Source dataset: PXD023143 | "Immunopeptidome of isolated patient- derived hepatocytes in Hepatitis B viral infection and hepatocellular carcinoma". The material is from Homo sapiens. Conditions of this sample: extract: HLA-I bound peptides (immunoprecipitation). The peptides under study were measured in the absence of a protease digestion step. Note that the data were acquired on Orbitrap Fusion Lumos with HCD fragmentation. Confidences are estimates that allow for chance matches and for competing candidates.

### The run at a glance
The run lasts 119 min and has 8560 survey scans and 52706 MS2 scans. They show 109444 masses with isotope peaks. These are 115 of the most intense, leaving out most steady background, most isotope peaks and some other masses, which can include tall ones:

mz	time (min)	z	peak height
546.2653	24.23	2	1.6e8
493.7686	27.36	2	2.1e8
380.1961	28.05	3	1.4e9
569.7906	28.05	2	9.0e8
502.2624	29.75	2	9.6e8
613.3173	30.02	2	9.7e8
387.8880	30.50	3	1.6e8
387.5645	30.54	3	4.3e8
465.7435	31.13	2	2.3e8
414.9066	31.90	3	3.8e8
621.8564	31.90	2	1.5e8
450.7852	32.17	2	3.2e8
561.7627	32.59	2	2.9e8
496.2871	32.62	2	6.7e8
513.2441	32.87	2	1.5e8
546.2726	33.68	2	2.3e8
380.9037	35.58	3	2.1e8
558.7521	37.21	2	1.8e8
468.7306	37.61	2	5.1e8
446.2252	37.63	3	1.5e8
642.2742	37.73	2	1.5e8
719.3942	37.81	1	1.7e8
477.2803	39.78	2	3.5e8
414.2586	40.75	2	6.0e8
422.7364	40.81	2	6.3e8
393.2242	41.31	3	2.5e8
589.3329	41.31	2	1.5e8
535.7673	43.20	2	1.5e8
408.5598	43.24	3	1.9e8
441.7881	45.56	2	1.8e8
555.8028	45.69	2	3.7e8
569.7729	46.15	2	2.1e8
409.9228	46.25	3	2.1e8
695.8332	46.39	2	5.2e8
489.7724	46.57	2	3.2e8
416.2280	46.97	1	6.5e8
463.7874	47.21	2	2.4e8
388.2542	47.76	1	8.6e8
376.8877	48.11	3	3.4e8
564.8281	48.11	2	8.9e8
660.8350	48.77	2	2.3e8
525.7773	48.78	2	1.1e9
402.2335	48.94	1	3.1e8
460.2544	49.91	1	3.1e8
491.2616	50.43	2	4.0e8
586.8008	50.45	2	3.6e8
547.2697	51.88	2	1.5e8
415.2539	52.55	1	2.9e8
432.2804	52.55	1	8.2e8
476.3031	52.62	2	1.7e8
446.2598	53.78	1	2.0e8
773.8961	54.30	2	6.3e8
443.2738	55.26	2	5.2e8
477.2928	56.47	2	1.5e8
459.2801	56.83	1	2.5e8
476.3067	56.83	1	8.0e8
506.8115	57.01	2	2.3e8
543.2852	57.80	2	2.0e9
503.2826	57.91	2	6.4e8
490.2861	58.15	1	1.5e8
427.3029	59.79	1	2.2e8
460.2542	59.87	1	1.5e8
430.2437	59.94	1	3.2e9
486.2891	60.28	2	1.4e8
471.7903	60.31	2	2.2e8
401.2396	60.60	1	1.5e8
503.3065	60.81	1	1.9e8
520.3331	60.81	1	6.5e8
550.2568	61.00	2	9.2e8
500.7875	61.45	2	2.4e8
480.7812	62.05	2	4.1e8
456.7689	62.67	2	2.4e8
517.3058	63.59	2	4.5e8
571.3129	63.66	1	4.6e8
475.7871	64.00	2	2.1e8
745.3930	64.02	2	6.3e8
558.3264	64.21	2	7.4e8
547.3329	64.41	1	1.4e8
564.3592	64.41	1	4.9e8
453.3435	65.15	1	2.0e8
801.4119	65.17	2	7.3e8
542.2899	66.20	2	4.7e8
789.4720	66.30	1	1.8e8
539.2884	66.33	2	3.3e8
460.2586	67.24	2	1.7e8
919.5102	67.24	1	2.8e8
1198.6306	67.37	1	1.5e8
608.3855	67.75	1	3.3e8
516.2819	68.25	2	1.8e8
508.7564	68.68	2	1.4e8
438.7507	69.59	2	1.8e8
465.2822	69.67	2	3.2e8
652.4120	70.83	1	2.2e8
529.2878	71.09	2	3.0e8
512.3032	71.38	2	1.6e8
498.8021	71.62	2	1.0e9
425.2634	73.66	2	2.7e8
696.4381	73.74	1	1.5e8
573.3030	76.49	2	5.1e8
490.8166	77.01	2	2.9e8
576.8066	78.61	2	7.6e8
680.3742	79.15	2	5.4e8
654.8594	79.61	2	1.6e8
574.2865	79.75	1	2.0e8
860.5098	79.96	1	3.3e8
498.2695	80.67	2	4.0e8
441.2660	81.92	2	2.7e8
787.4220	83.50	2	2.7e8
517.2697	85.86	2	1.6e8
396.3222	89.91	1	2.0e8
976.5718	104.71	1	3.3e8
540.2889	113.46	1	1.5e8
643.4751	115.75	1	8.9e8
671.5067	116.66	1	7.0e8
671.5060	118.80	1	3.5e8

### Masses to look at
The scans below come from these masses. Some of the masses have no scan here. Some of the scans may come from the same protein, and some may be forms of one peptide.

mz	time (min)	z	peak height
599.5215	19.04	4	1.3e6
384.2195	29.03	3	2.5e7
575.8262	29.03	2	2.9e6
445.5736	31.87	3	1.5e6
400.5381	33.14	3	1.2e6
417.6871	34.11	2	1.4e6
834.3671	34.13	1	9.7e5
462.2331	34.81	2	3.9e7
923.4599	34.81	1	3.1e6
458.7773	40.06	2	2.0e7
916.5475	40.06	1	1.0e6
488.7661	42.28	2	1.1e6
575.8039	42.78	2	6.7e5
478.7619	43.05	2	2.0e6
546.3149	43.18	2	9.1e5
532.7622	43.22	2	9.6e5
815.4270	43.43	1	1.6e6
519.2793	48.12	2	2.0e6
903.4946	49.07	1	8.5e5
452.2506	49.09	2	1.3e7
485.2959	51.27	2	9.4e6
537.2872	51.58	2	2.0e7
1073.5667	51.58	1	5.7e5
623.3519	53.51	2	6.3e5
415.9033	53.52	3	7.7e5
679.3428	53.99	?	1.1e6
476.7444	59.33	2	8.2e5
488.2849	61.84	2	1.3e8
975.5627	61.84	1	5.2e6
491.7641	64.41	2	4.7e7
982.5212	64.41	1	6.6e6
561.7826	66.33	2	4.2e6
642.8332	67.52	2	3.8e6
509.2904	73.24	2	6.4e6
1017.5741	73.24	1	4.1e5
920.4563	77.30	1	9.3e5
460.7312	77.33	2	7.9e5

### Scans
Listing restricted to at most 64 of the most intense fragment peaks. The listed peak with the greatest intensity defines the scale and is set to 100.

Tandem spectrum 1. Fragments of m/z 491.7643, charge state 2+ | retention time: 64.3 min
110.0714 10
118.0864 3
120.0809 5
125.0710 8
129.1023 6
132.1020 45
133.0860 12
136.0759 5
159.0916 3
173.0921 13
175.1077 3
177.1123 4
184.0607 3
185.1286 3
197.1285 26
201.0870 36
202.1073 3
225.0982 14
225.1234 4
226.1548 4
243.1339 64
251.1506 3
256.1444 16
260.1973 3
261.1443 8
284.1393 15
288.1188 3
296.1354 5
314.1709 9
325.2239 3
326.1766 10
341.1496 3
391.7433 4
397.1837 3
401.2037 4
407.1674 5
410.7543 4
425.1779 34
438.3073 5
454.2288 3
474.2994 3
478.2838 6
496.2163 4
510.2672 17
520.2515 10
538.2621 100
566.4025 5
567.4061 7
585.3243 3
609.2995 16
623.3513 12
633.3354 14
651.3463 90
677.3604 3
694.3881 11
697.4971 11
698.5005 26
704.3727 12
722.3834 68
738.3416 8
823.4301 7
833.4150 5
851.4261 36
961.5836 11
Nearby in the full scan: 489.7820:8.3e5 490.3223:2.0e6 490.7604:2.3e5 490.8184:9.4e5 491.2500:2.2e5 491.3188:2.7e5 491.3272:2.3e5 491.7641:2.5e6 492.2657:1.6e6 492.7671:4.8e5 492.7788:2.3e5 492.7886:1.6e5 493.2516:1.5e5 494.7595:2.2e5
ID: HSAEILAEI (99%)
Source protein: Anamorsin (CIAPIN1, Q6FI81)
Matched peaks: 132.1020 (y1) | 261.1443 (y2) | 225.0982 (b2) | 296.1354 (b3) | 425.1779 (b4) | 538.2621 (b5) | 651.3463 (b6) | 326.1766 (b6^2+) | 722.3834 (b7) | 851.4261 (b8) | 243.1339 (y2-H2O) | 314.1709 (y3-H2O) | 407.1674 (b4-H2O) | 520.2515 (b5-H2O) | 633.3354 (b6-H2O) | 704.3727 (b7-H2O) | 833.4150 (b8-H2O) | 397.1837 (a4) | 510.2672 (a5) | 623.3513 (a6) | 694.3881 (a7) | 823.4301 (a8) | 173.0921 (internal AE-CO) | 185.1286 (internal LA) | 201.0870 (internal AE) | 288.1188 (internal SAE) | 401.2037 (internal SAEI) | 110.0714 (H immonium)

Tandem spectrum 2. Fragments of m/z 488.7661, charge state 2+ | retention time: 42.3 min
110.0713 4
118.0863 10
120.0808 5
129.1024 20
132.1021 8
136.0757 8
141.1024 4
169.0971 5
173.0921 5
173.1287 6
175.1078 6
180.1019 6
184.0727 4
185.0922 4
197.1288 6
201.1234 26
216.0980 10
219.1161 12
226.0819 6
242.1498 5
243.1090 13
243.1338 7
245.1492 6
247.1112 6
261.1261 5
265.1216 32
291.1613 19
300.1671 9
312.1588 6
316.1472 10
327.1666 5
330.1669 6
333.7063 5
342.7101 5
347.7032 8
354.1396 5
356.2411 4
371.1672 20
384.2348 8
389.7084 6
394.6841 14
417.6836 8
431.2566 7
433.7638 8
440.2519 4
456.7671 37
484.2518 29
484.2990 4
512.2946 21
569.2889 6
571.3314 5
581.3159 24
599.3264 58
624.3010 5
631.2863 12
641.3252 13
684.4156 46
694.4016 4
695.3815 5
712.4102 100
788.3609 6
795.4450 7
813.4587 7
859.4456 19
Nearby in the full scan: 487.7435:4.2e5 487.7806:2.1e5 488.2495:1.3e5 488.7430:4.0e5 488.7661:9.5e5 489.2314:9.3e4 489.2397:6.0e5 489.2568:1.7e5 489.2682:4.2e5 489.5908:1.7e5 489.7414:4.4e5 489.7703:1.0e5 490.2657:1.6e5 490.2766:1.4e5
ID: RQVQSLM(+15.99)V (99%)
Source protein: SWI/SNF-related matrix-associated actin-dependent regulator of chromatin subfamily E member 1 (SMARCE1, Q969G3)
Matched peaks: 118.0863 (y1) | 265.1216 (y2) | 384.2348 (b3) | 512.2946 (b4) | 599.3264 (b5) | 300.1671 (b5^2+) | 712.4102 (b6) | 859.4456 (b7) | 201.1234 (y2-CH4SO) | 247.1112 (y2-H2O) | 581.3159 (b5-H2O) | 291.1613 (b5-H2O^2+) | 694.4016 (b6-H2O) | 695.3815 (b6-NH3) | 347.7032 (b6-H2O^2+) | 795.4450 (b7-CH4SO) | 356.2411 (a3) | 484.2990 (a4) | 571.3314 (a5) | 684.4156 (a6) | 456.7671 (precursor-CH4SO^2+) | 216.0980 (internal QS) | 261.1261 (internal LM(+15.99))

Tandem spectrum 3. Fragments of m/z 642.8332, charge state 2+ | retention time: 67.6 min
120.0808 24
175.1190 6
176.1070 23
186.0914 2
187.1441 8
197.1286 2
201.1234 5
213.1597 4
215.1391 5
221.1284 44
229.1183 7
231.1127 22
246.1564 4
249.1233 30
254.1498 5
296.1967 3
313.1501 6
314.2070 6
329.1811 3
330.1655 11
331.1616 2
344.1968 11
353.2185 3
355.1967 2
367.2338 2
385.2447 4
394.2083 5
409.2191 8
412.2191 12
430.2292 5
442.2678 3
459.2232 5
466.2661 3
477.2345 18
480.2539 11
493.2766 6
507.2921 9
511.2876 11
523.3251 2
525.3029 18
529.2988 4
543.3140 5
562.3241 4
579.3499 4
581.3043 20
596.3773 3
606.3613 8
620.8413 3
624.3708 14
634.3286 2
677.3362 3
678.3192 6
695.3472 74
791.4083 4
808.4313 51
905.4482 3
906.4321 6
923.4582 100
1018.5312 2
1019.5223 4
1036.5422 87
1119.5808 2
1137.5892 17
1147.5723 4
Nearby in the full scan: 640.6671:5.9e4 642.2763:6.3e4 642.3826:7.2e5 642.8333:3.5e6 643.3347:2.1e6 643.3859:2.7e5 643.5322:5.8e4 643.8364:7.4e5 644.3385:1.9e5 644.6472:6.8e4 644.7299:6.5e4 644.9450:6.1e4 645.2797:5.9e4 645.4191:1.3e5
ID: FTLDINTAYAR (99%)
Source protein: MICOS complex subunit MIC60 (IMMT, Q16891)
Matched peaks: 175.1190 (y1) | 246.1564 (y2) | 409.2191 (y3) | 480.2539 (y4) | 581.3043 (y5) | 695.3472 (y6) | 808.4313 (y7) | 923.4582 (y8) | 1036.5422 (y9) | 1137.5892 (y10) | 249.1233 (b2) | 477.2345 (b4) | 677.3362 (y6-H2O) | 678.3192 (y6-NH3) | 791.4083 (y7-NH3) | 905.4482 (y8-H2O) | 906.4321 (y8-NH3) | 1018.5312 (y9-H2O) | 1019.5223 (y9-NH3) | 1119.5808 (y10-H2O) | 231.1127 (b2-H2O) | 344.1968 (b3-H2O) | 459.2232 (b4-H2O) | 221.1284 (a2) | 187.1441 (internal TL-CO) | 197.1286 (internal TL-H2O) | 201.1234 (internal LD-CO) | 215.1391 (internal TL) | 229.1183 (internal LD) | 329.1811 (internal INT) | 330.1655 (internal TLD) | 120.0808 (F immonium)

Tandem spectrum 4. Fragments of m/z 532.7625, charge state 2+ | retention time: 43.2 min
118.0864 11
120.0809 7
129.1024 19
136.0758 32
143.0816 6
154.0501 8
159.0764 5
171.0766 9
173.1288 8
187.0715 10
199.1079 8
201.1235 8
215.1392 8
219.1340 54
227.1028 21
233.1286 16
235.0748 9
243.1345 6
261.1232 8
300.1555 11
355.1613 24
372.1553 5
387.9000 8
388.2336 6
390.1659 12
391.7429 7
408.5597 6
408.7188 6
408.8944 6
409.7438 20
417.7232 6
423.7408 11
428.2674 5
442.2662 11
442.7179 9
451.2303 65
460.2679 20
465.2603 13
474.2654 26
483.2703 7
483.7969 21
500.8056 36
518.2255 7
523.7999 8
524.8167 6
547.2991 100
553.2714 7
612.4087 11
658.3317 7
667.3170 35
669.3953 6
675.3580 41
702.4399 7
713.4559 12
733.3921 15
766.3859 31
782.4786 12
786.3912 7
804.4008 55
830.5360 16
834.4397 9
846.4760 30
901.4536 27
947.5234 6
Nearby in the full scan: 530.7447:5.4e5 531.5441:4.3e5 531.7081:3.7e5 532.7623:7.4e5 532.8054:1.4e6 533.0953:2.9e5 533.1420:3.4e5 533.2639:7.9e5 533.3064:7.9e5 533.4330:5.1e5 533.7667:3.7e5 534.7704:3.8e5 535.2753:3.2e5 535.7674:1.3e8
ID: YPEQPGRFA (99%)
Source protein: Retinoic acid receptor RXR-alpha (RXRA, P19793) (or a close relative)
Matched peaks: 547.2991 (y5) | 675.3580 (y6) | 804.4008 (y7) | 901.4536 (y8) | 451.2303 (y8^2+) | 261.1232 (b2) | 390.1659 (b3) | 518.2255 (b4) | 658.3317 (y6-NH3) | 786.3912 (y7-H2O) | 442.7179 (y8-NH3^2+) | 372.1553 (b3-H2O) | 233.1286 (a2) | 355.1613 (internal PEQ) | 120.0809 (F immonium) | 136.0758 (Y immonium)
Likely co-fragmented peptide: SM(+15.99)KKIEITV, charge 2, m/z 532.80; its peaks: 118.0864 (y1) | 219.1340 (y2) | 235.0748 (b2) | 702.4399 (y6) | 733.3921 (b6) | 830.5360 (y7) | 846.4760 (b7) | 947.5234 (b8)

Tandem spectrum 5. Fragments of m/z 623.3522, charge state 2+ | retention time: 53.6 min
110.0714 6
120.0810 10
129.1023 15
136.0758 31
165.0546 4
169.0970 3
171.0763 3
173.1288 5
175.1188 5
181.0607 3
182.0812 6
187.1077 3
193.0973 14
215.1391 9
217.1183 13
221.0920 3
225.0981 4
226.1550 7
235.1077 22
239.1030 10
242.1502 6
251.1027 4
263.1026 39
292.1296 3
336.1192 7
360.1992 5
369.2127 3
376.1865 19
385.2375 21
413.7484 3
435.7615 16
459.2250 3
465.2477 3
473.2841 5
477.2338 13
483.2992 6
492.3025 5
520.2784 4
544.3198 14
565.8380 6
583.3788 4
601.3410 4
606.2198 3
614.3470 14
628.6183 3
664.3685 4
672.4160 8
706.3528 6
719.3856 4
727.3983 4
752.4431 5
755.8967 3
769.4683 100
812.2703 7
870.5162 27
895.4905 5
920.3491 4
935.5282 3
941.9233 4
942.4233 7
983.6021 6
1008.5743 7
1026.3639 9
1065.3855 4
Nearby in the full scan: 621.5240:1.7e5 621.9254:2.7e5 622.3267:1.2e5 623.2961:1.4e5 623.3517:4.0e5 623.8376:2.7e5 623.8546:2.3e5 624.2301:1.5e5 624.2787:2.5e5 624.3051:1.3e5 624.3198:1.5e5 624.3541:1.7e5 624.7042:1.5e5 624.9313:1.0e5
ID: DFLTPKAIANR (99%)
Source protein: DNA/RNA-binding protein KIN17 (KIN, O60870)
Matched peaks: 175.1188 (y1) | 360.1992 (y3) | 473.2841 (y4) | 544.3198 (y5) | 672.4160 (y6) | 769.4683 (y7) | 385.2375 (y7^2+) | 870.5162 (y8) | 435.7615 (y8^2+) | 983.6021 (y9) | 492.3025 (y9^2+) | 565.8380 (y10^2+) | 263.1026 (b2) | 376.1865 (b3) | 477.2338 (b4) | 752.4431 (y7-NH3) | 483.2992 (y9-H2O^2+) | 459.2250 (b4-H2O) | 235.1077 (a2) | 614.3470 (precursor-H2O^2+) | 215.1391 (internal LT) | 226.1550 (internal PK) | 120.0810 (F immonium)

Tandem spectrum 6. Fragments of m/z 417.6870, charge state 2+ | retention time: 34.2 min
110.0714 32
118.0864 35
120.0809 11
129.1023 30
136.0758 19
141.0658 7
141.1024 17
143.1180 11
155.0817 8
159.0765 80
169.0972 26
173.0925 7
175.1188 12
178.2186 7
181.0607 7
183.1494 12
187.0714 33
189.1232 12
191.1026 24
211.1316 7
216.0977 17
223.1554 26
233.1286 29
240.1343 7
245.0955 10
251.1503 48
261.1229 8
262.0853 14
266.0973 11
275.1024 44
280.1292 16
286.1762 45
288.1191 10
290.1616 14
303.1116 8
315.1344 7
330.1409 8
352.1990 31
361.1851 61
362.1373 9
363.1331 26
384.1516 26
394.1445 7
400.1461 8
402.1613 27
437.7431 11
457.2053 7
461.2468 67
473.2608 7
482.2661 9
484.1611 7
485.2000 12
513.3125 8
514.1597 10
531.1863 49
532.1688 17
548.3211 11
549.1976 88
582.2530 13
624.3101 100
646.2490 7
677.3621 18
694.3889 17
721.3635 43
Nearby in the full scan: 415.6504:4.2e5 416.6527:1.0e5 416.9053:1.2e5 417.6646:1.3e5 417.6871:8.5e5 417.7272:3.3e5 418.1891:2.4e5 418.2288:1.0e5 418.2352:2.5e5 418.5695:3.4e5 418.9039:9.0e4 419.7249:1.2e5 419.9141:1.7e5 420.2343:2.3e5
ID: DATNM(+15.99)PAV (99%)
Source protein: Squalene synthase (FDFT1, P37268)
Matched peaks: 118.0864 (y1) | 189.1232 (y2) | 286.1762 (y3) | 187.0714 (b2) | 288.1191 (b3) | 402.1613 (b4) | 549.1976 (b5) | 646.2490 (b6) | 384.1516 (b4-H2O) | 485.2000 (b5-CH4SO) | 531.1863 (b5-H2O) | 532.1688 (b5-NH3) | 582.2530 (b6-CH4SO) | 159.0765 (a2) | 363.1331 (internal TNM(+15.99))

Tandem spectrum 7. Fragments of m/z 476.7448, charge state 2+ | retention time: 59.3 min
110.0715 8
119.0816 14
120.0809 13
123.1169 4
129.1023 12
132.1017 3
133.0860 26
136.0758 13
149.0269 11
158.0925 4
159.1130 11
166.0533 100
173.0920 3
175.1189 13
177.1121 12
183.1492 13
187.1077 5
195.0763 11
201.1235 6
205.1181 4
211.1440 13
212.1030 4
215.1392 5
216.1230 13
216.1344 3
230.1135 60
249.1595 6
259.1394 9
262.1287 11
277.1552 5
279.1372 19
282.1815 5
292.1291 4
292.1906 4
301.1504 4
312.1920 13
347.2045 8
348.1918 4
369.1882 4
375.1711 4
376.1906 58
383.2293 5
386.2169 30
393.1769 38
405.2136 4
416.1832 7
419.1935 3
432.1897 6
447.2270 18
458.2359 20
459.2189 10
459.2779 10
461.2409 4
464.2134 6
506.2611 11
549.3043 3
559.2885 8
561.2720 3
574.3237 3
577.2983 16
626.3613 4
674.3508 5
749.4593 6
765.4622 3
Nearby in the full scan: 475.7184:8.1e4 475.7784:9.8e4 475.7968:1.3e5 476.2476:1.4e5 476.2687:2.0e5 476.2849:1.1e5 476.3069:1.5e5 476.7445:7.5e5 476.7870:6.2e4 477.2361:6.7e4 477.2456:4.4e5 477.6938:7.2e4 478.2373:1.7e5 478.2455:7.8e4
ID: TQYIAPLM(+15.99) (98%)
Source protein: Plexin domain-containing protein 2 (PLXDC2, Q6UX71)
Matched peaks: 166.0533 (y1) | 279.1372 (y2) | 376.1906 (y3) | 447.2270 (y4) | 230.1135 (b2) | 393.1769 (b3) | 506.2611 (b4) | 577.2983 (b5) | 674.3508 (b6) | 215.1392 (y2-CH4SO) | 312.1920 (y3-CH4SO) | 383.2293 (y4-CH4SO) | 212.1030 (b2-H2O) | 559.2885 (b5-H2O) | 549.3043 (a5) | 183.1492 (internal PL-CO) | 211.1440 (internal PL) | 249.1595 (internal YI-CO) | 277.1552 (internal YI) | 282.1815 (internal IAP) | 292.1291 (internal QY) | 348.1918 (internal YIA) | 405.2136 (internal QYI) | 136.0758 (Y immonium)

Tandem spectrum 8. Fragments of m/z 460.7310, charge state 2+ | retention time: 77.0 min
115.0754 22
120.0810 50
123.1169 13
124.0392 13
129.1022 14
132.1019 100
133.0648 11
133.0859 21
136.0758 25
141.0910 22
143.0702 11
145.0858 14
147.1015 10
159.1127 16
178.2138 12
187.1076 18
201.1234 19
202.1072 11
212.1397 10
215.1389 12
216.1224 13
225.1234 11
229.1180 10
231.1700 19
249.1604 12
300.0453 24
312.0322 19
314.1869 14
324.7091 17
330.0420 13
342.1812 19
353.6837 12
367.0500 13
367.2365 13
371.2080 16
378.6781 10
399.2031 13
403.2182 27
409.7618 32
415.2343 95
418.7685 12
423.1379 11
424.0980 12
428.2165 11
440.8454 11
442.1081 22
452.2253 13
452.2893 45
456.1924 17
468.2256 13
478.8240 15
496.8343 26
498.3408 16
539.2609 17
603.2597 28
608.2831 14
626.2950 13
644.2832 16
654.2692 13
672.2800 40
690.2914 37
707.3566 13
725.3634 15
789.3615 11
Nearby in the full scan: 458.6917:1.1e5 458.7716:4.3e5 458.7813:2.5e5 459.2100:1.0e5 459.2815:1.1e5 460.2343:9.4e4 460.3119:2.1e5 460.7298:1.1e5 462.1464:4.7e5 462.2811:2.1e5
ID: GM(+15.99)GPPFSVI (99%)
Source protein: Retinoic acid receptor RXR-alpha (RXRA, P19793)
Matched peaks: 132.1019 (y1) | 231.1700 (y2) | 456.1924 (b5) | 603.2597 (b6) | 690.2914 (b7) | 789.3615 (b8) | 539.2609 (b6-CH4SO) | 626.2950 (b7-CH4SO) | 672.2800 (b7-H2O) | 725.3634 (b8-CH4SO) | 342.1812 (internal PPF) | 399.2031 (internal GPPF) | 120.0810 (F immonium)

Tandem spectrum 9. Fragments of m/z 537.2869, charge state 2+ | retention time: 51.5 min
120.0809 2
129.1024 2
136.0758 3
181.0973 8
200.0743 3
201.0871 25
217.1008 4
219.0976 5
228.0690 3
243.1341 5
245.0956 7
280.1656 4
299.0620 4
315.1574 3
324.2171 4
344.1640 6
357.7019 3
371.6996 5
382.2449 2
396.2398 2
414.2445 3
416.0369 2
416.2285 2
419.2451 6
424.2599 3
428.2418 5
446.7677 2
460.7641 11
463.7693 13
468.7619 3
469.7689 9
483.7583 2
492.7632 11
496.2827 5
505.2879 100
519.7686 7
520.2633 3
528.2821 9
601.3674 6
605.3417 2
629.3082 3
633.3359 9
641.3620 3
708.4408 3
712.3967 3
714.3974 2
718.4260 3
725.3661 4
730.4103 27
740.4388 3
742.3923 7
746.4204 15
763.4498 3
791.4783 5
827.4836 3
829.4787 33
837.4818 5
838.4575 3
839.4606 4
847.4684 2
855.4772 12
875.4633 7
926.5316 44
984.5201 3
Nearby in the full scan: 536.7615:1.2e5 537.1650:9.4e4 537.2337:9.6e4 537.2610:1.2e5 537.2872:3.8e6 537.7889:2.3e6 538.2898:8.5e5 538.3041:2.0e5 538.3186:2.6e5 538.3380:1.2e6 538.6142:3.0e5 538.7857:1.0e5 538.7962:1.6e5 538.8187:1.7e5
ID: M(+15.99)PVERILEA (99%)
Source protein: Retinoic acid receptor RXR-alpha (RXRA, P19793) (or a close relative)
Matched peaks: 219.0976 (y2) | 601.3674 (y5) | 730.4103 (y6) | 829.4787 (y7) | 926.5316 (y8) | 463.7693 (y8^2+) | 245.0956 (b2) | 344.1640 (b3) | 629.3082 (b5) | 315.1574 (b5^2+) | 742.3923 (b6) | 371.6996 (b6^2+) | 855.4772 (b7) | 428.2418 (b7^2+) | 984.5201 (b8) | 492.7632 (b8^2+) | 201.0871 (y2-H2O) | 712.3967 (y6-H2O) | 181.0973 (b2-CH4SO) | 280.1656 (b3-CH4SO) | 725.3661 (b6-NH3) | 791.4783 (b7-CH4SO) | 838.4575 (b7-NH3) | 483.7583 (b8-H2O^2+) | 217.1008 (a2) | 714.3974 (a6) | 827.4836 (a7) | 505.2879 (precursor-CH4SO^2+) | 528.2821 (precursor-H2O^2+) | 243.1341 (internal LE) | 708.4408 (internal PVERIL)

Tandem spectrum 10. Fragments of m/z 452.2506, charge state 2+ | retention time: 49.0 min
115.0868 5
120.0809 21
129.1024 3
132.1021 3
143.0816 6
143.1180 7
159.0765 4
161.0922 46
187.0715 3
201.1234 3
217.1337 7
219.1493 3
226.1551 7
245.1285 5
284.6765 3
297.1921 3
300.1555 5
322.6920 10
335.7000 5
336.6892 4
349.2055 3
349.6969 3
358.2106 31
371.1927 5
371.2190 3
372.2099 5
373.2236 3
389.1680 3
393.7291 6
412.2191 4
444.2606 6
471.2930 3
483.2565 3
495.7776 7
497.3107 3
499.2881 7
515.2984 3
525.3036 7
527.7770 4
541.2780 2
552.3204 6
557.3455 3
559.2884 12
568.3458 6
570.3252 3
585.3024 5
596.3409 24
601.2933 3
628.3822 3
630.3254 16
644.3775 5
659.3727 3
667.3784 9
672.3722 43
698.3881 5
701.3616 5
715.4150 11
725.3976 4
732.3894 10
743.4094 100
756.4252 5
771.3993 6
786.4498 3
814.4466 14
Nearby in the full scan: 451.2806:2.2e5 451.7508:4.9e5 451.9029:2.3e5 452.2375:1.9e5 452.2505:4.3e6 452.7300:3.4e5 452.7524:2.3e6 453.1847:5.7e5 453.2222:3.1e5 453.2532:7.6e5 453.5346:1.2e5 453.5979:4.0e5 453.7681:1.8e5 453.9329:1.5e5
ID: FPKADLAAA (99%)
Source protein: Plexin domain-containing protein 2 (PLXDC2, Q6UX71)
Matched peaks: 161.0922 (y2) | 659.3727 (y7) | 756.4252 (y8) | 245.1285 (b2) | 373.2236 (b3) | 444.2606 (b4) | 559.2884 (b5) | 672.3722 (b6) | 336.6892 (b6^2+) | 743.4094 (b7) | 372.2099 (b7^2+) | 814.4466 (b8) | 143.0816 (y2-H2O) | 541.2780 (b5-H2O) | 725.3976 (b7-H2O) | 217.1337 (a2) | 644.3775 (a6) | 715.4150 (a7) | 786.4498 (a8) | 159.0765 (internal AD-CO) | 187.0715 (internal AD) | 226.1551 (internal PK) | 297.1921 (internal PKA) | 300.1555 (internal ADL) | 371.1927 (internal ADLA) | 412.2191 (internal PKAD) | 525.3036 (internal PKADL) | 596.3409 (internal PKADLA) | 120.0809 (F immonium)

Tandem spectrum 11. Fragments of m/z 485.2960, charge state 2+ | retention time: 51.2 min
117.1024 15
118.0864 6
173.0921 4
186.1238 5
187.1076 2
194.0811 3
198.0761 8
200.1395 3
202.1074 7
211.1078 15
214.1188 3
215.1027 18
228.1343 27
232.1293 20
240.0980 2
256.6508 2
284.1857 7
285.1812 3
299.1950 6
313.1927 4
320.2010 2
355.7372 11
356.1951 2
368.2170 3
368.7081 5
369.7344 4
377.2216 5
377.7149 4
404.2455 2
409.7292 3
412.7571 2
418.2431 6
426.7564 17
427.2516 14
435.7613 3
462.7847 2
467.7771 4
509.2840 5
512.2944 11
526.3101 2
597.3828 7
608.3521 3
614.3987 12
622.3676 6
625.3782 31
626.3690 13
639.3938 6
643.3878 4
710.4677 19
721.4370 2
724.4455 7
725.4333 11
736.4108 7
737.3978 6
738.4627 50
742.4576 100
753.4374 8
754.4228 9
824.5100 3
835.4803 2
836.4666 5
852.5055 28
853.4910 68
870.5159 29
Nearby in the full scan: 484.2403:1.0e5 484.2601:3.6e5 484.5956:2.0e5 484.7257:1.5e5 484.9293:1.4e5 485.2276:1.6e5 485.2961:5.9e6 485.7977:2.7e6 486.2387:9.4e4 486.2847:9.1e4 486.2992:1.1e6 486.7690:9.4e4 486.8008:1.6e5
ID: VQQRLLNV (99%)
Source protein: Brefeldin A-inhibited guanine nucleotide-exchange protein 1 (ARFGEF1, Q9Y6D6)
Matched peaks: 118.0864 (y1) | 232.1293 (y2) | 614.3987 (y5) | 742.4576 (y6) | 870.5159 (y7) | 435.7613 (y7^2+) | 228.1343 (b2) | 356.1951 (b3) | 512.2944 (b4) | 256.6508 (b4^2+) | 625.3782 (b5) | 313.1927 (b5^2+) | 738.4627 (b6) | 369.7344 (b6^2+) | 852.5055 (b7) | 426.7564 (b7^2+) | 214.1188 (y2-H2O) | 215.1027 (y2-NH3) | 725.4333 (y6-NH3) | 853.4910 (y7-NH3) | 427.2516 (y7-NH3^2+) | 211.1078 (b2-NH3) | 608.3521 (b5-NH3) | 721.4370 (b6-NH3) | 835.4803 (b7-NH3) | 418.2431 (b7-NH3^2+) | 200.1395 (a2) | 597.3828 (a5) | 710.4677 (a6) | 824.5100 (a7) | 526.3101 (internal QQRL)

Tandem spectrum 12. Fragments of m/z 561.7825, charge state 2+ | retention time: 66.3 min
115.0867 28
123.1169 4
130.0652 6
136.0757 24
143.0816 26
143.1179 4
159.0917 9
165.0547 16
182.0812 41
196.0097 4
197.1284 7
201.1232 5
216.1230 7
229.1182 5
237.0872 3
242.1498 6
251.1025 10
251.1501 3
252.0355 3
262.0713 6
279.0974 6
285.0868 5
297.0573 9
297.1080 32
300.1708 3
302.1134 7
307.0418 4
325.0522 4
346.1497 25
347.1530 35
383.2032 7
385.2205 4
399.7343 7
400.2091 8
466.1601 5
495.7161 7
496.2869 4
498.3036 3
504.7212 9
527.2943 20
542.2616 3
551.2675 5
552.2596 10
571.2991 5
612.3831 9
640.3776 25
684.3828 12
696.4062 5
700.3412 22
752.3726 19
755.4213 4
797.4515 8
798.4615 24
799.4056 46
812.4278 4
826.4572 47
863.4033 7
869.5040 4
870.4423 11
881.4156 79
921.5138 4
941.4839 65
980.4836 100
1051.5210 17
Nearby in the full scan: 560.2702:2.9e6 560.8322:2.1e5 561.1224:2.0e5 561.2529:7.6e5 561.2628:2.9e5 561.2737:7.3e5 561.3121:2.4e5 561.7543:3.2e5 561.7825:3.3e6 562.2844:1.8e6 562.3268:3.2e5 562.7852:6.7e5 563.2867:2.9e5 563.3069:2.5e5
ID: AAVERLWDY (99%)
Source protein: Coagulation factor VIII (F8, P00451)
Matched peaks: 182.0812 (y1) | 297.1080 (y2) | 752.3726 (y5) | 881.4156 (y6) | 980.4836 (y7) | 1051.5210 (y8) | 143.0816 (b2) | 242.1498 (b3) | 527.2943 (b5) | 640.3776 (b6) | 826.4572 (b7) | 941.4839 (b8) | 279.0974 (y2-H2O) | 863.4033 (y6-H2O) | 115.0867 (a2) | 612.3831 (a6) | 798.4615 (a7) | 201.1232 (internal VE-CO) | 229.1182 (internal VE) | 300.1708 (internal LW) | 302.1134 (internal WD) | 385.2205 (internal VER) | 498.3036 (internal VERL) | 571.2991 (internal RLWD) | 136.0757 (Y immonium) | 159.0917 (W immonium)

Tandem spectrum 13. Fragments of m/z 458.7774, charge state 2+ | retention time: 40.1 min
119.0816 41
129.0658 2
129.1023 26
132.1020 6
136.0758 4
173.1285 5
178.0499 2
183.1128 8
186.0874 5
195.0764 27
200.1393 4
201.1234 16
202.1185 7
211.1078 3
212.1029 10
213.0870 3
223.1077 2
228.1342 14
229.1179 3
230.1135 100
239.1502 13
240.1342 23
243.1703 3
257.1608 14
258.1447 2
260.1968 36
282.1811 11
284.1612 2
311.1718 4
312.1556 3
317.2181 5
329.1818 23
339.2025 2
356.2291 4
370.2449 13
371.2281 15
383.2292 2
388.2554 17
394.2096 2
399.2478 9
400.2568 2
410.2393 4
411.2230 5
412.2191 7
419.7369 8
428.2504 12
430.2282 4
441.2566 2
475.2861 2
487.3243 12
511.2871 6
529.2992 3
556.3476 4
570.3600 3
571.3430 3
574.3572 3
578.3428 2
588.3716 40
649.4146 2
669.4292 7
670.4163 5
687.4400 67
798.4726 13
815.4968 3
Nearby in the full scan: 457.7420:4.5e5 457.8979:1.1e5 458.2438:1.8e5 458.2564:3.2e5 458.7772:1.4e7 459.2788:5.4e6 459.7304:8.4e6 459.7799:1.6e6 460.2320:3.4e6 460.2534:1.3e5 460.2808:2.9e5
ID: TQVTVQKI (99%)
Source protein: UV radiation resistance-associated gene protein (UVRAG, Q9P2Y5)
Matched peaks: 132.1020 (y1) | 260.1968 (y2) | 388.2554 (y3) | 487.3243 (y4) | 588.3716 (y5) | 687.4400 (y6) | 815.4968 (y7) | 230.1135 (b2) | 329.1818 (b3) | 430.2282 (b4) | 529.2992 (b5) | 243.1703 (y2-NH3) | 370.2449 (y3-H2O) | 371.2281 (y3-NH3) | 570.3600 (y5-H2O) | 571.3430 (y5-NH3) | 669.4292 (y6-H2O) | 670.4163 (y6-NH3) | 798.4726 (y7-NH3) | 399.2478 (y7-H2O^2+) | 212.1029 (b2-H2O) | 213.0870 (b2-NH3) | 311.1718 (b3-H2O) | 312.1556 (b3-NH3) | 412.2191 (b4-H2O) | 511.2871 (b5-H2O) | 202.1185 (a2) | 173.1285 (internal VT-CO) | 183.1128 (internal VT-H2O) | 200.1393 (internal QV-CO) | 201.1234 (internal VT) | 228.1342 (internal QV) | 257.1608 (internal QK) | 356.2291 (internal VQK) | 428.2504 (internal QVTV)

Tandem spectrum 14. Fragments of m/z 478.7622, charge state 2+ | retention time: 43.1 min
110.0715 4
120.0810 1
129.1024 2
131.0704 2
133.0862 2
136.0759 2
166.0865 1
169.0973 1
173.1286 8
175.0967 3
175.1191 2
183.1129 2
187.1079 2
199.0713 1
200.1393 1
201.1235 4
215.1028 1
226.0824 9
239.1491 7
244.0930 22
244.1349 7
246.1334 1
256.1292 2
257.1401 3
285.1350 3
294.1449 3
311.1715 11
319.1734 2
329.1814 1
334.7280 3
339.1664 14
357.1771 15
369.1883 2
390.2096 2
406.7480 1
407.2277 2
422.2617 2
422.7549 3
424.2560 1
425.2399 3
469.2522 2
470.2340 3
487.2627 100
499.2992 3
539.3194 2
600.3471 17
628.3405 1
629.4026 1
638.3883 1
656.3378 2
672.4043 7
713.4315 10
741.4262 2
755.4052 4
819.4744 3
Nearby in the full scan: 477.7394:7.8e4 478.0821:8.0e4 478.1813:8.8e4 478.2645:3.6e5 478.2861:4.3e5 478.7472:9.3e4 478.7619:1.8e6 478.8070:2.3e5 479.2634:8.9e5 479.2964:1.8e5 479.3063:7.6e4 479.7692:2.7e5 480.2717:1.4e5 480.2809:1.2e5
ID: ENLLPASGR (99%)
Source protein: S-methylmethionine--homocysteine S-methyltransferase BHMT2 (BHMT2, Q9H2M3)
Matched peaks: 175.1191 (y1) | 319.1734 (y3) | 390.2096 (y4) | 487.2627 (y5) | 244.1349 (y5^2+) | 600.3471 (y6) | 713.4315 (y7) | 244.0930 (b2) | 357.1771 (b3) | 469.2522 (y5-H2O) | 470.2340 (y5-NH3) | 226.0824 (b2-H2O) | 339.1664 (b3-H2O) | 329.1814 (a3) | 169.0973 (internal PA) | 256.1292 (internal PAS)

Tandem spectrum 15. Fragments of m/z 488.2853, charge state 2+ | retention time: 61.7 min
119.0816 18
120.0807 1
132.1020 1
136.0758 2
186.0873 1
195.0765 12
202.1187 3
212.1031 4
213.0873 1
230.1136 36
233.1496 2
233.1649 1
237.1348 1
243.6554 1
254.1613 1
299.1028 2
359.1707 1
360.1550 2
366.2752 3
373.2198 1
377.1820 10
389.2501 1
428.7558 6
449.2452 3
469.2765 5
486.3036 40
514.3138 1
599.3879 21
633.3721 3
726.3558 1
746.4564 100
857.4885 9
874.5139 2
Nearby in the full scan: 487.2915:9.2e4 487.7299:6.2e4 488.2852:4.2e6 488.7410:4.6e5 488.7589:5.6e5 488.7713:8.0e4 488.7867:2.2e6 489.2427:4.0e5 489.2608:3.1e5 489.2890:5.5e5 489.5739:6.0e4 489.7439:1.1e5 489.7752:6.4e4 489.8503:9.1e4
ID: TQFLPRTI (99%)
Source protein: PDZ domain-containing protein 11 (PDZD11, Q5EBL8)
Matched peaks: 132.1020 (y1) | 233.1496 (y2) | 389.2501 (y3) | 486.3036 (y4) | 243.6554 (y4^2+) | 599.3879 (y5) | 746.4564 (y6) | 874.5139 (y7) | 230.1136 (b2) | 377.1820 (b3) | 469.2765 (y4-NH3) | 857.4885 (y7-NH3) | 428.7558 (y7-H2O^2+) | 212.1031 (b2-H2O) | 213.0873 (b2-NH3) | 359.1707 (b3-H2O) | 360.1550 (b3-NH3) | 202.1187 (a2) | 254.1613 (internal PR) | 514.3138 (internal FLPR) | 120.0807 (F immonium)

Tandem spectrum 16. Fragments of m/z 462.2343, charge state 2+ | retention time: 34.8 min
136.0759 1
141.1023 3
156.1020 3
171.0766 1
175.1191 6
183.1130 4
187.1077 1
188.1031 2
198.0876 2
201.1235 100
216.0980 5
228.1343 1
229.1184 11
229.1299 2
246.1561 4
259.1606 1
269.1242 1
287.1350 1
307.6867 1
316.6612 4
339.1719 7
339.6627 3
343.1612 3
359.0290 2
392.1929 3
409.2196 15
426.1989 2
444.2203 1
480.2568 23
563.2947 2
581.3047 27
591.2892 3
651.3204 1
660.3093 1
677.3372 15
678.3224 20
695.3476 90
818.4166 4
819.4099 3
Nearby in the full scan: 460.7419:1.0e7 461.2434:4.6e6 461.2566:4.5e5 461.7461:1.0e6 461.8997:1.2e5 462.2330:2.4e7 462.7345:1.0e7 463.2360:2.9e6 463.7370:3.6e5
Relative to scan 3, this peptide measures about 361.20 Da lighter. Recurring here: that scan's y1, y2, y3, y4, y5 and y6.
ID: DINTAYAR (99%)
Source protein: MICOS complex subunit MIC60 (IMMT, Q16891)
Matched peaks: 175.1191 (y1) | 246.1561 (y2) | 409.2196 (y3) | 480.2568 (y4) | 581.3047 (y5) | 695.3476 (y6) | 229.1184 (b2) | 343.1612 (b3) | 229.1299 (y2-NH3) | 392.1929 (y3-NH3) | 563.2947 (y5-H2O) | 677.3372 (y6-H2O) | 339.1719 (y6-H2O^2+) | 339.6627 (y6-NH3^2+) | 426.1989 (b4-H2O) | 201.1235 (a2) | 188.1031 (internal NT-CO) | 198.0876 (internal NT-H2O) | 216.0980 (internal NT) | 228.1343 (internal IN) | 269.1242 (internal NTA-H2O) | 287.1350 (internal NTA) | 136.0759 (Y immonium)

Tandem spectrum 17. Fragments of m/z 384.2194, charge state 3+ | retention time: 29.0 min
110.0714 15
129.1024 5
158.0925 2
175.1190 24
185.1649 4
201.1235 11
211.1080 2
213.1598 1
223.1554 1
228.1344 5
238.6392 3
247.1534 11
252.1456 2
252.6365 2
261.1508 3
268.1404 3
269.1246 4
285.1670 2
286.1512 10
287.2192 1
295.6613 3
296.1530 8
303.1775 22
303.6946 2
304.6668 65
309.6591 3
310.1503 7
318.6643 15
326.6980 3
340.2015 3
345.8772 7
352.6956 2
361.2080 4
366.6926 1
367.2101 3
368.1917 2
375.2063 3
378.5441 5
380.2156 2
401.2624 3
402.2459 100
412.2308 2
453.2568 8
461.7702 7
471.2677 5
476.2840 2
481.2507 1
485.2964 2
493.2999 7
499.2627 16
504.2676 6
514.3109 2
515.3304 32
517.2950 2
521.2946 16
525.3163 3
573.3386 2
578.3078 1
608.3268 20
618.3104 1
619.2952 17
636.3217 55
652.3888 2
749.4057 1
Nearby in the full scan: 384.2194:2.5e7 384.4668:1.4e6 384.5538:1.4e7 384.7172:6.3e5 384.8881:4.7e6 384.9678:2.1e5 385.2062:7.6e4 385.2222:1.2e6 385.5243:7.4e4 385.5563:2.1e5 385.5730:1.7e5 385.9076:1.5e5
ID: DIRNHIVQR (99%)
Source protein: Zinc finger protein 669 (ZNF669, Q96BR6)
Matched peaks: 175.1190 (y1) | 303.1775 (y2) | 402.2459 (y3) | 515.3304 (y4) | 652.3888 (y5) | 326.6980 (y5^2+) | 461.7702 (y7^2+) | 345.8772 (y8^3+) | 499.2627 (b4) | 636.3217 (b5) | 318.6643 (b5^2+) | 749.4057 (b6) | 375.2063 (b6^2+) | 158.0925 (y1-NH3) | 285.1670 (y2-H2O) | 286.1512 (y2-NH3) | 453.2568 (y7-NH3^2+) | 211.1080 (b2-H2O) | 367.2101 (b3-H2O) | 368.1917 (b3-NH3) | 481.2507 (b4-H2O) | 618.3104 (b5-H2O) | 619.2952 (b5-NH3) | 309.6591 (b5-H2O^2+) | 310.1503 (b5-NH3^2+) | 366.6926 (b6-NH3^2+) | 201.1235 (a2) | 471.2677 (a4) | 608.3268 (a5) | 378.5441 (precursor-NH3^3+) | 185.1649 (internal IV-CO) | 213.1598 (internal IV) | 228.1344 (internal VQ) | 521.2946 (internal IRNH) | 110.0714 (H immonium)

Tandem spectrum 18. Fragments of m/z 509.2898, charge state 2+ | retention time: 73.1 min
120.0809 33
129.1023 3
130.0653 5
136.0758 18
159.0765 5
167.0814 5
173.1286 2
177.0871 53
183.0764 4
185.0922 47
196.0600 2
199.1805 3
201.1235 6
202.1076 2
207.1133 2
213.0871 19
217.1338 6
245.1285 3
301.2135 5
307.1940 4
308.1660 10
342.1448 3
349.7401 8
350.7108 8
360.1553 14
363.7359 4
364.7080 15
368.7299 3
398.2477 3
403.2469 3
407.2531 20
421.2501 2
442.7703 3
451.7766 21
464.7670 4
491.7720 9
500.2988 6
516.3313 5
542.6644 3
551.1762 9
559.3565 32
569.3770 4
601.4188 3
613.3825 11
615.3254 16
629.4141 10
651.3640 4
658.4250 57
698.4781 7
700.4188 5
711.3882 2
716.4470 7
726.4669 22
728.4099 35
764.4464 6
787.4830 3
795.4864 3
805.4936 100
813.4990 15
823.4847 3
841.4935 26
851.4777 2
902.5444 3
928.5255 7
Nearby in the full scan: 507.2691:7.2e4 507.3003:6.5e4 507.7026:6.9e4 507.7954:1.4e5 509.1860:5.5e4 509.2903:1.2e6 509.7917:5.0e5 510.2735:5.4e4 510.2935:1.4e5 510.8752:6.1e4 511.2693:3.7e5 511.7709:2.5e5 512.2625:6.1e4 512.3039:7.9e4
ID: DPFVRLISA (99%)
Source protein: Carbohydrate sulfotransferase 12 (CHST12, Q9NRB3)
Matched peaks: 177.0871 (y2) | 559.3565 (y5) | 658.4250 (y6) | 805.4936 (y7) | 403.2469 (y7^2+) | 902.5444 (y8) | 451.7766 (y8^2+) | 213.0871 (b2) | 360.1553 (b3) | 615.3254 (b5) | 308.1660 (b5^2+) | 728.4099 (b6) | 364.7080 (b6^2+) | 841.4935 (b7) | 421.2501 (b7^2+) | 928.5255 (b8) | 464.7670 (b8^2+) | 159.0765 (y2-H2O) | 787.4830 (y7-H2O) | 442.7703 (y8-H2O^2+) | 342.1448 (b3-H2O) | 711.3882 (b6-NH3) | 823.4847 (b7-H2O) | 185.0922 (a2) | 700.4188 (a6) | 813.4990 (a7) | 173.1286 (internal IS-CO) | 201.1235 (internal IS) | 217.1338 (internal PF-CO) | 245.1285 (internal PF) | 500.2988 (internal PFVR) | 516.3313 (internal FVRL) | 613.3825 (internal PFVRL) | 726.4669 (internal PFVRLI) | 120.0809 (F immonium)

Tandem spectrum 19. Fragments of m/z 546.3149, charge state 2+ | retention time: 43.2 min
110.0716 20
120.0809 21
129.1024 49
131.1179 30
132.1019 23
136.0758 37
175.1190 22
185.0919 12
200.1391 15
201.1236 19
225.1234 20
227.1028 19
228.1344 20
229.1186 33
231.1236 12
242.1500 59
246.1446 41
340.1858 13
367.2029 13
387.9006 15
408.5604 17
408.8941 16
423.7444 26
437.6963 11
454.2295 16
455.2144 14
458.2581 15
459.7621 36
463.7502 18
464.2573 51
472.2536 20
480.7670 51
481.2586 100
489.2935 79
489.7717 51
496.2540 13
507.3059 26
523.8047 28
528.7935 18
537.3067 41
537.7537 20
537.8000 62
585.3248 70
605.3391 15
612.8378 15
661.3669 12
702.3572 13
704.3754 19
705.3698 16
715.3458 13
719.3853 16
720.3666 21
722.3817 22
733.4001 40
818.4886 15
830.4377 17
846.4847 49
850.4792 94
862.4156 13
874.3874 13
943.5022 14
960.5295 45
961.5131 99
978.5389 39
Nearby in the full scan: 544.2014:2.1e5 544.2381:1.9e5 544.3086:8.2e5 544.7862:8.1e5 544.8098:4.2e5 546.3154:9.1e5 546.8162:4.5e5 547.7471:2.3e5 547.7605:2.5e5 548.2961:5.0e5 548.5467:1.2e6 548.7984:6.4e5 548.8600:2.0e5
ID: IQKHPELNI (99%)
Source protein: Nucleolar transcription factor 1 (UBTF, P17480)
Matched peaks: 132.1019 (y1) | 246.1446 (y2) | 585.3248 (y5) | 722.3817 (y6) | 850.4792 (y7) | 978.5389 (y8) | 489.7717 (y8^2+) | 242.1500 (b2) | 507.3059 (b4) | 733.4001 (b6) | 367.2029 (b6^2+) | 846.4847 (b7) | 423.7444 (b7^2+) | 960.5295 (b8) | 480.7670 (b8^2+) | 228.1344 (y2-H2O) | 229.1186 (y2-NH3) | 704.3754 (y6-H2O) | 961.5131 (y8-NH3) | 481.2586 (y8-NH3^2+) | 225.1234 (b2-NH3) | 489.2935 (b4-H2O) | 943.5022 (b8-NH3) | 472.2536 (b8-NH3^2+) | 818.4886 (a7) | 537.3067 (precursor-H2O^2+) | 537.8000 (precursor-NH3^2+) | 227.1028 (internal PE) | 340.1858 (internal PEL) | 454.2295 (internal PELN) | 110.0716 (H immonium)

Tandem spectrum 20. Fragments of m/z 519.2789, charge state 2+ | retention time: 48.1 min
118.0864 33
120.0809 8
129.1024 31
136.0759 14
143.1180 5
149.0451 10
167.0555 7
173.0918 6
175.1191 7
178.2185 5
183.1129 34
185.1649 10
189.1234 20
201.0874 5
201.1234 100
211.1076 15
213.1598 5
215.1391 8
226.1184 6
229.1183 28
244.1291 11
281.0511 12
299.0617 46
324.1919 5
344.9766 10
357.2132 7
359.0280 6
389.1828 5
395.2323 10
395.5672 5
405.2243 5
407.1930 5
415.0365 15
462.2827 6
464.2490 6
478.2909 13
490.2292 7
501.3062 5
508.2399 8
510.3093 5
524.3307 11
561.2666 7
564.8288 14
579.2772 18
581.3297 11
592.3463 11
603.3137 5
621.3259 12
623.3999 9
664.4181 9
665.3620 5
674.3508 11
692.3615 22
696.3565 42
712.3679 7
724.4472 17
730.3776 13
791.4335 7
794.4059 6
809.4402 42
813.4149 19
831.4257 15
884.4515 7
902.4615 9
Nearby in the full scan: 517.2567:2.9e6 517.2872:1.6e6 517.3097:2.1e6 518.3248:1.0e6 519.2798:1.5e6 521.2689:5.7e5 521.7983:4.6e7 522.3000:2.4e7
ID: EVIDKYTAV (99%)
Source protein: DNA/RNA-binding protein KIN17 (KIN, O60870)
Matched peaks: 118.0864 (y1) | 189.1234 (y2) | 581.3297 (y5) | 696.3565 (y6) | 809.4402 (y7) | 405.2243 (y7^2+) | 229.1183 (b2) | 791.4335 (y7-H2O) | 211.1076 (b2-H2O) | 324.1919 (b3-H2O) | 730.3776 (b6-H2O) | 831.4257 (b7-H2O) | 902.4615 (b8-H2O) | 201.1234 (a2) | 173.0918 (internal TA) | 185.1649 (internal VI-CO) | 213.1598 (internal VI) | 244.1291 (internal DK) | 357.2132 (internal IDK) | 407.1930 (internal DKY) | 464.2490 (internal KYTA) | 508.2399 (internal DKYT) | 136.0759 (Y immonium)

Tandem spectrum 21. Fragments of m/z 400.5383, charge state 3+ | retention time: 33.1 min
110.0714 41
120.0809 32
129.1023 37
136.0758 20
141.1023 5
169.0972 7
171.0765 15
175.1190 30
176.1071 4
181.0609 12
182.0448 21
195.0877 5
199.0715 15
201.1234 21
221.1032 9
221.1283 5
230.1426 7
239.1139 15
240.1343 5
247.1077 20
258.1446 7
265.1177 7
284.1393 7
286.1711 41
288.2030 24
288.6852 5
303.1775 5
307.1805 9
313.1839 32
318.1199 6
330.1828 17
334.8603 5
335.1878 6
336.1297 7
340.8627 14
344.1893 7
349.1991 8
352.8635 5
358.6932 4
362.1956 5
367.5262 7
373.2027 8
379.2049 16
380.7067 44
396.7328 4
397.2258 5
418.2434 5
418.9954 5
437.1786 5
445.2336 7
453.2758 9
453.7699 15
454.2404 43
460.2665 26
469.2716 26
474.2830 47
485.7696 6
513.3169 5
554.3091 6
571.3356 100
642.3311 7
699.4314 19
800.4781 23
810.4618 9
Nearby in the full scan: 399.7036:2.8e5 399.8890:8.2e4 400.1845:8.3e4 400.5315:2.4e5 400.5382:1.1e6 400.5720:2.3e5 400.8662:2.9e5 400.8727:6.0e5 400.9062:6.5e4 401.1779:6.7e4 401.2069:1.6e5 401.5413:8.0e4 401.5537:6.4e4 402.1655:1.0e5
ID: DM(+15.99)HTKPWIR (99%)
Source protein: S-methylmethionine--homocysteine S-methyltransferase BHMT2 (BHMT2, Q9H2M3)
Matched peaks: 175.1190 (y1) | 288.2030 (y2) | 474.2830 (y3) | 571.3356 (y4) | 286.1711 (y4^2+) | 699.4314 (y5) | 800.4781 (y6) | 469.2716 (y7^2+) | 313.1839 (y7^3+) | 362.1956 (y8^3+) | 554.3091 (y4-NH3) | 460.2665 (y7-H2O^2+) | 199.0715 (b2-CH4SO) | 336.1297 (b3-CH4SO) | 437.1786 (b4-CH4SO) | 379.2049 (precursor-CH4SO^3+) | 397.2258 (internal PWI) | 110.0714 (H immonium)

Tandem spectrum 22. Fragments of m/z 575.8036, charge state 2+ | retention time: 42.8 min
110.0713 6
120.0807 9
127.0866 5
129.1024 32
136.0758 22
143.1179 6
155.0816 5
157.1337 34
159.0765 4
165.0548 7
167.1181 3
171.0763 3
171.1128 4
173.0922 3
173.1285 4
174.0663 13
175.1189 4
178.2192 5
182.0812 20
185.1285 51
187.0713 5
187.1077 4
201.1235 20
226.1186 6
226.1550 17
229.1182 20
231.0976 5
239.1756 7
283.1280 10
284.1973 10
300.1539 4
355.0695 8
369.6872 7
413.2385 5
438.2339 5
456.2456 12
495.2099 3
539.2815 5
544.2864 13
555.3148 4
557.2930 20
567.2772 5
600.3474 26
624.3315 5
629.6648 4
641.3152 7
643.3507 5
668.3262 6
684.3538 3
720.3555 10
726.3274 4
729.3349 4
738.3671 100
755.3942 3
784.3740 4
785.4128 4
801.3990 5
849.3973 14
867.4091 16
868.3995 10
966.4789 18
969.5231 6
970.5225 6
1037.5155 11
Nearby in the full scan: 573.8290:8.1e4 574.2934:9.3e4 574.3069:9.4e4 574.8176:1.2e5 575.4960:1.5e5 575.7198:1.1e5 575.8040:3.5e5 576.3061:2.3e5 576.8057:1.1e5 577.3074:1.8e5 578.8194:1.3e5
ID: LAVEPKTETY (99%)
Source protein: Retinoic acid receptor RXR-alpha (RXRA, P19793)
Matched peaks: 182.0812 (y1) | 283.1280 (y2) | 641.3152 (y5) | 738.3671 (y6) | 369.6872 (y6^2+) | 867.4091 (y7) | 966.4789 (y8) | 1037.5155 (y9) | 185.1285 (b2) | 284.1973 (b3) | 413.2385 (b4) | 969.5231 (b9) | 495.2099 (y4-H2O) | 720.3555 (y6-H2O) | 849.3973 (y7-H2O) | 167.1181 (b2-H2O) | 157.1337 (a2) | 143.1179 (internal AV-CO) | 171.1128 (internal AV) | 201.1235 (internal VE-CO) | 226.1550 (internal PK) | 229.1182 (internal VE) | 231.0976 (internal TE) | 300.1539 (internal AVE) | 456.2456 (internal EPKT) | 557.2930 (internal PKTET) | 136.0758 (Y immonium) | 970.5225 (b9 13C)

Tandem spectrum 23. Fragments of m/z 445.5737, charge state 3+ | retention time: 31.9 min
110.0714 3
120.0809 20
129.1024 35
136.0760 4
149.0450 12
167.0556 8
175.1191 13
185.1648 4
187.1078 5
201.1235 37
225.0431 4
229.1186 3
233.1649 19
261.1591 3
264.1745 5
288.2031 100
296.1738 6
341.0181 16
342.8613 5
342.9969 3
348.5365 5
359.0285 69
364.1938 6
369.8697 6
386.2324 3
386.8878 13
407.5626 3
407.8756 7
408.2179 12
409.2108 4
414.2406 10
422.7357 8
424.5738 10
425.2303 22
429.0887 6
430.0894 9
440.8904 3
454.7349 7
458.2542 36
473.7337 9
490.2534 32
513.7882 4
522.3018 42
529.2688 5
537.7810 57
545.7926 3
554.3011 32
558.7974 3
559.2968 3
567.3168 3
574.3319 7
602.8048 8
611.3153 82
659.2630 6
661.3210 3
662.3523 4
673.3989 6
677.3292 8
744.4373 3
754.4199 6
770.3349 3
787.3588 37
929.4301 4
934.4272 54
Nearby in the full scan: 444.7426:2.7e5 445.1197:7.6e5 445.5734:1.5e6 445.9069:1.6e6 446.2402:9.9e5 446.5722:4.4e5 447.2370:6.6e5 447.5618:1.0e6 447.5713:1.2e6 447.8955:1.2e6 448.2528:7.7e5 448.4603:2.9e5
ID: IFKEREEDLR (99%)
Source protein: Ras-related GTP-binding protein A (RRAGA, Q7L523) (or a close relative)
Matched peaks: 175.1191 (y1) | 288.2031 (y2) | 661.3210 (y5) | 409.2108 (y6^2+) | 473.7337 (y7^2+) | 537.7810 (y8^2+) | 611.3153 (y9^2+) | 261.1591 (b2) | 929.4301 (y7-NH3) | 529.2688 (y8-NH3^2+) | 602.8048 (y9-NH3^2+) | 233.1649 (a2) | 120.0809 (F immonium)

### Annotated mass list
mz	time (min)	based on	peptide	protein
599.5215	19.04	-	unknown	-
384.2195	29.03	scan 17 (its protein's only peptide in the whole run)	DIRNHIVQR	ZNF669 (rests on one peptide)
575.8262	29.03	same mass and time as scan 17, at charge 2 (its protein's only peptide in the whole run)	DIRNHIVQR	ZNF669 (rests on one peptide)
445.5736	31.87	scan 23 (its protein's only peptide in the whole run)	IFKEREEDLR	RRAGA (or a close relative) (rests on one peptide)
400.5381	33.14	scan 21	DM(+15.99)HTKPWIR	BHMT2
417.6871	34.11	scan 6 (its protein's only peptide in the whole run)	DATNM(+15.99)PAV	FDFT1 (rests on one peptide)
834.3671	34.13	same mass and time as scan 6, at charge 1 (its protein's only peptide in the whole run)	DATNM(+15.99)PAV	FDFT1 (rests on one peptide)
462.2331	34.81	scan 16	DINTAYAR	IMMT
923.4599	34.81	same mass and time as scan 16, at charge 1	DINTAYAR	IMMT
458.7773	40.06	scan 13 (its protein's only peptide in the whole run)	TQVTVQKI	UVRAG (rests on one peptide)
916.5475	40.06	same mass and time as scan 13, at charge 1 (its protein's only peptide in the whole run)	TQVTVQKI	UVRAG (rests on one peptide)
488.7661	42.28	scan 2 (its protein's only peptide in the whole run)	RQVQSLM(+15.99)V	SMARCE1 (rests on one peptide)
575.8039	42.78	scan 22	LAVEPKTETY	RXRA
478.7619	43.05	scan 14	ENLLPASGR	BHMT2
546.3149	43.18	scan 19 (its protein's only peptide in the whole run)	IQKHPELNI	UBTF (rests on one peptide)
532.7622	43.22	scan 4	YPEQPGRFA	RXRA (or a close relative)
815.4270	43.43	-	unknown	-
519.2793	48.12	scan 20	EVIDKYTAV	KIN
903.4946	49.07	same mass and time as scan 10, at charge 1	FPKADLAAA	PLXDC2
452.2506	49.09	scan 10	FPKADLAAA	PLXDC2
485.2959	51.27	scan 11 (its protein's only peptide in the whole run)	VQQRLLNV	ARFGEF1 (rests on one peptide)
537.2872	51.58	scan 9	M(+15.99)PVERILEA	RXRA (or a close relative)
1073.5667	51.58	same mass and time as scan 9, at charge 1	M(+15.99)PVERILEA	RXRA (or a close relative)
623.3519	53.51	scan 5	DFLTPKAIANR	KIN
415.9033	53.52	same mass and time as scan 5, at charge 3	DFLTPKAIANR	KIN
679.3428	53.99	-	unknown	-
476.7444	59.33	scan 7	TQYIAPLM(+15.99)	PLXDC2
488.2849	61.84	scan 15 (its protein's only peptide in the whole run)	TQFLPRTI	PDZD11 (rests on one peptide)
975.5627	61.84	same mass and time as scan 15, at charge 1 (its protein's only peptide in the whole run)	TQFLPRTI	PDZD11 (rests on one peptide)
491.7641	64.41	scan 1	HSAEILAEI	CIAPIN1
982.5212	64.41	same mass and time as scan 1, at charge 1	HSAEILAEI	CIAPIN1
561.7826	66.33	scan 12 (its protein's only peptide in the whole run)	AAVERLWDY	F8 (rests on one peptide)
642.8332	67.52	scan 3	FTLDINTAYAR	IMMT
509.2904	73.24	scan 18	DPFVRLISA	CHST12
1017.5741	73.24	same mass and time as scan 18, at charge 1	DPFVRLISA	CHST12
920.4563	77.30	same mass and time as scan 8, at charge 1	GM(+15.99)GPPFSVI	RXRA
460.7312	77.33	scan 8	GM(+15.99)GPPFSVI	RXRA

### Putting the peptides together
- Scans 3 and 16: 2 peptides of MICOS complex subunit MIC60 (IMMT, Q16891). These scans cover residues 535-545 of its 758 residues.
- Scans 4, 8, 9 and 22: 4 peptides of Retinoic acid receptor RXR-alpha (RXRA, P19793). These scans cover residues 60-68, 230-238, 240-249 and 408-416 of its 462 residues. 2 of the peptides could also come from a close relative.
- Scans 5 and 20: 2 peptides of DNA/RNA-binding protein KIN17 (KIN, O60870). These scans cover residues 5-15 and 307-315 of its 393 residues.
- Scans 7 and 10: 2 peptides of Plexin domain-containing protein 2 (PLXDC2, Q6UX71). These scans cover residues 4-12 and 196-203 of its 529 residues.
- Scans 14 and 21: 2 peptides of S-methylmethionine--homocysteine S-methyltransferase BHMT2 (BHMT2, Q9H2M3). These scans cover residues 327-335 and 344-352 of its 363 residues.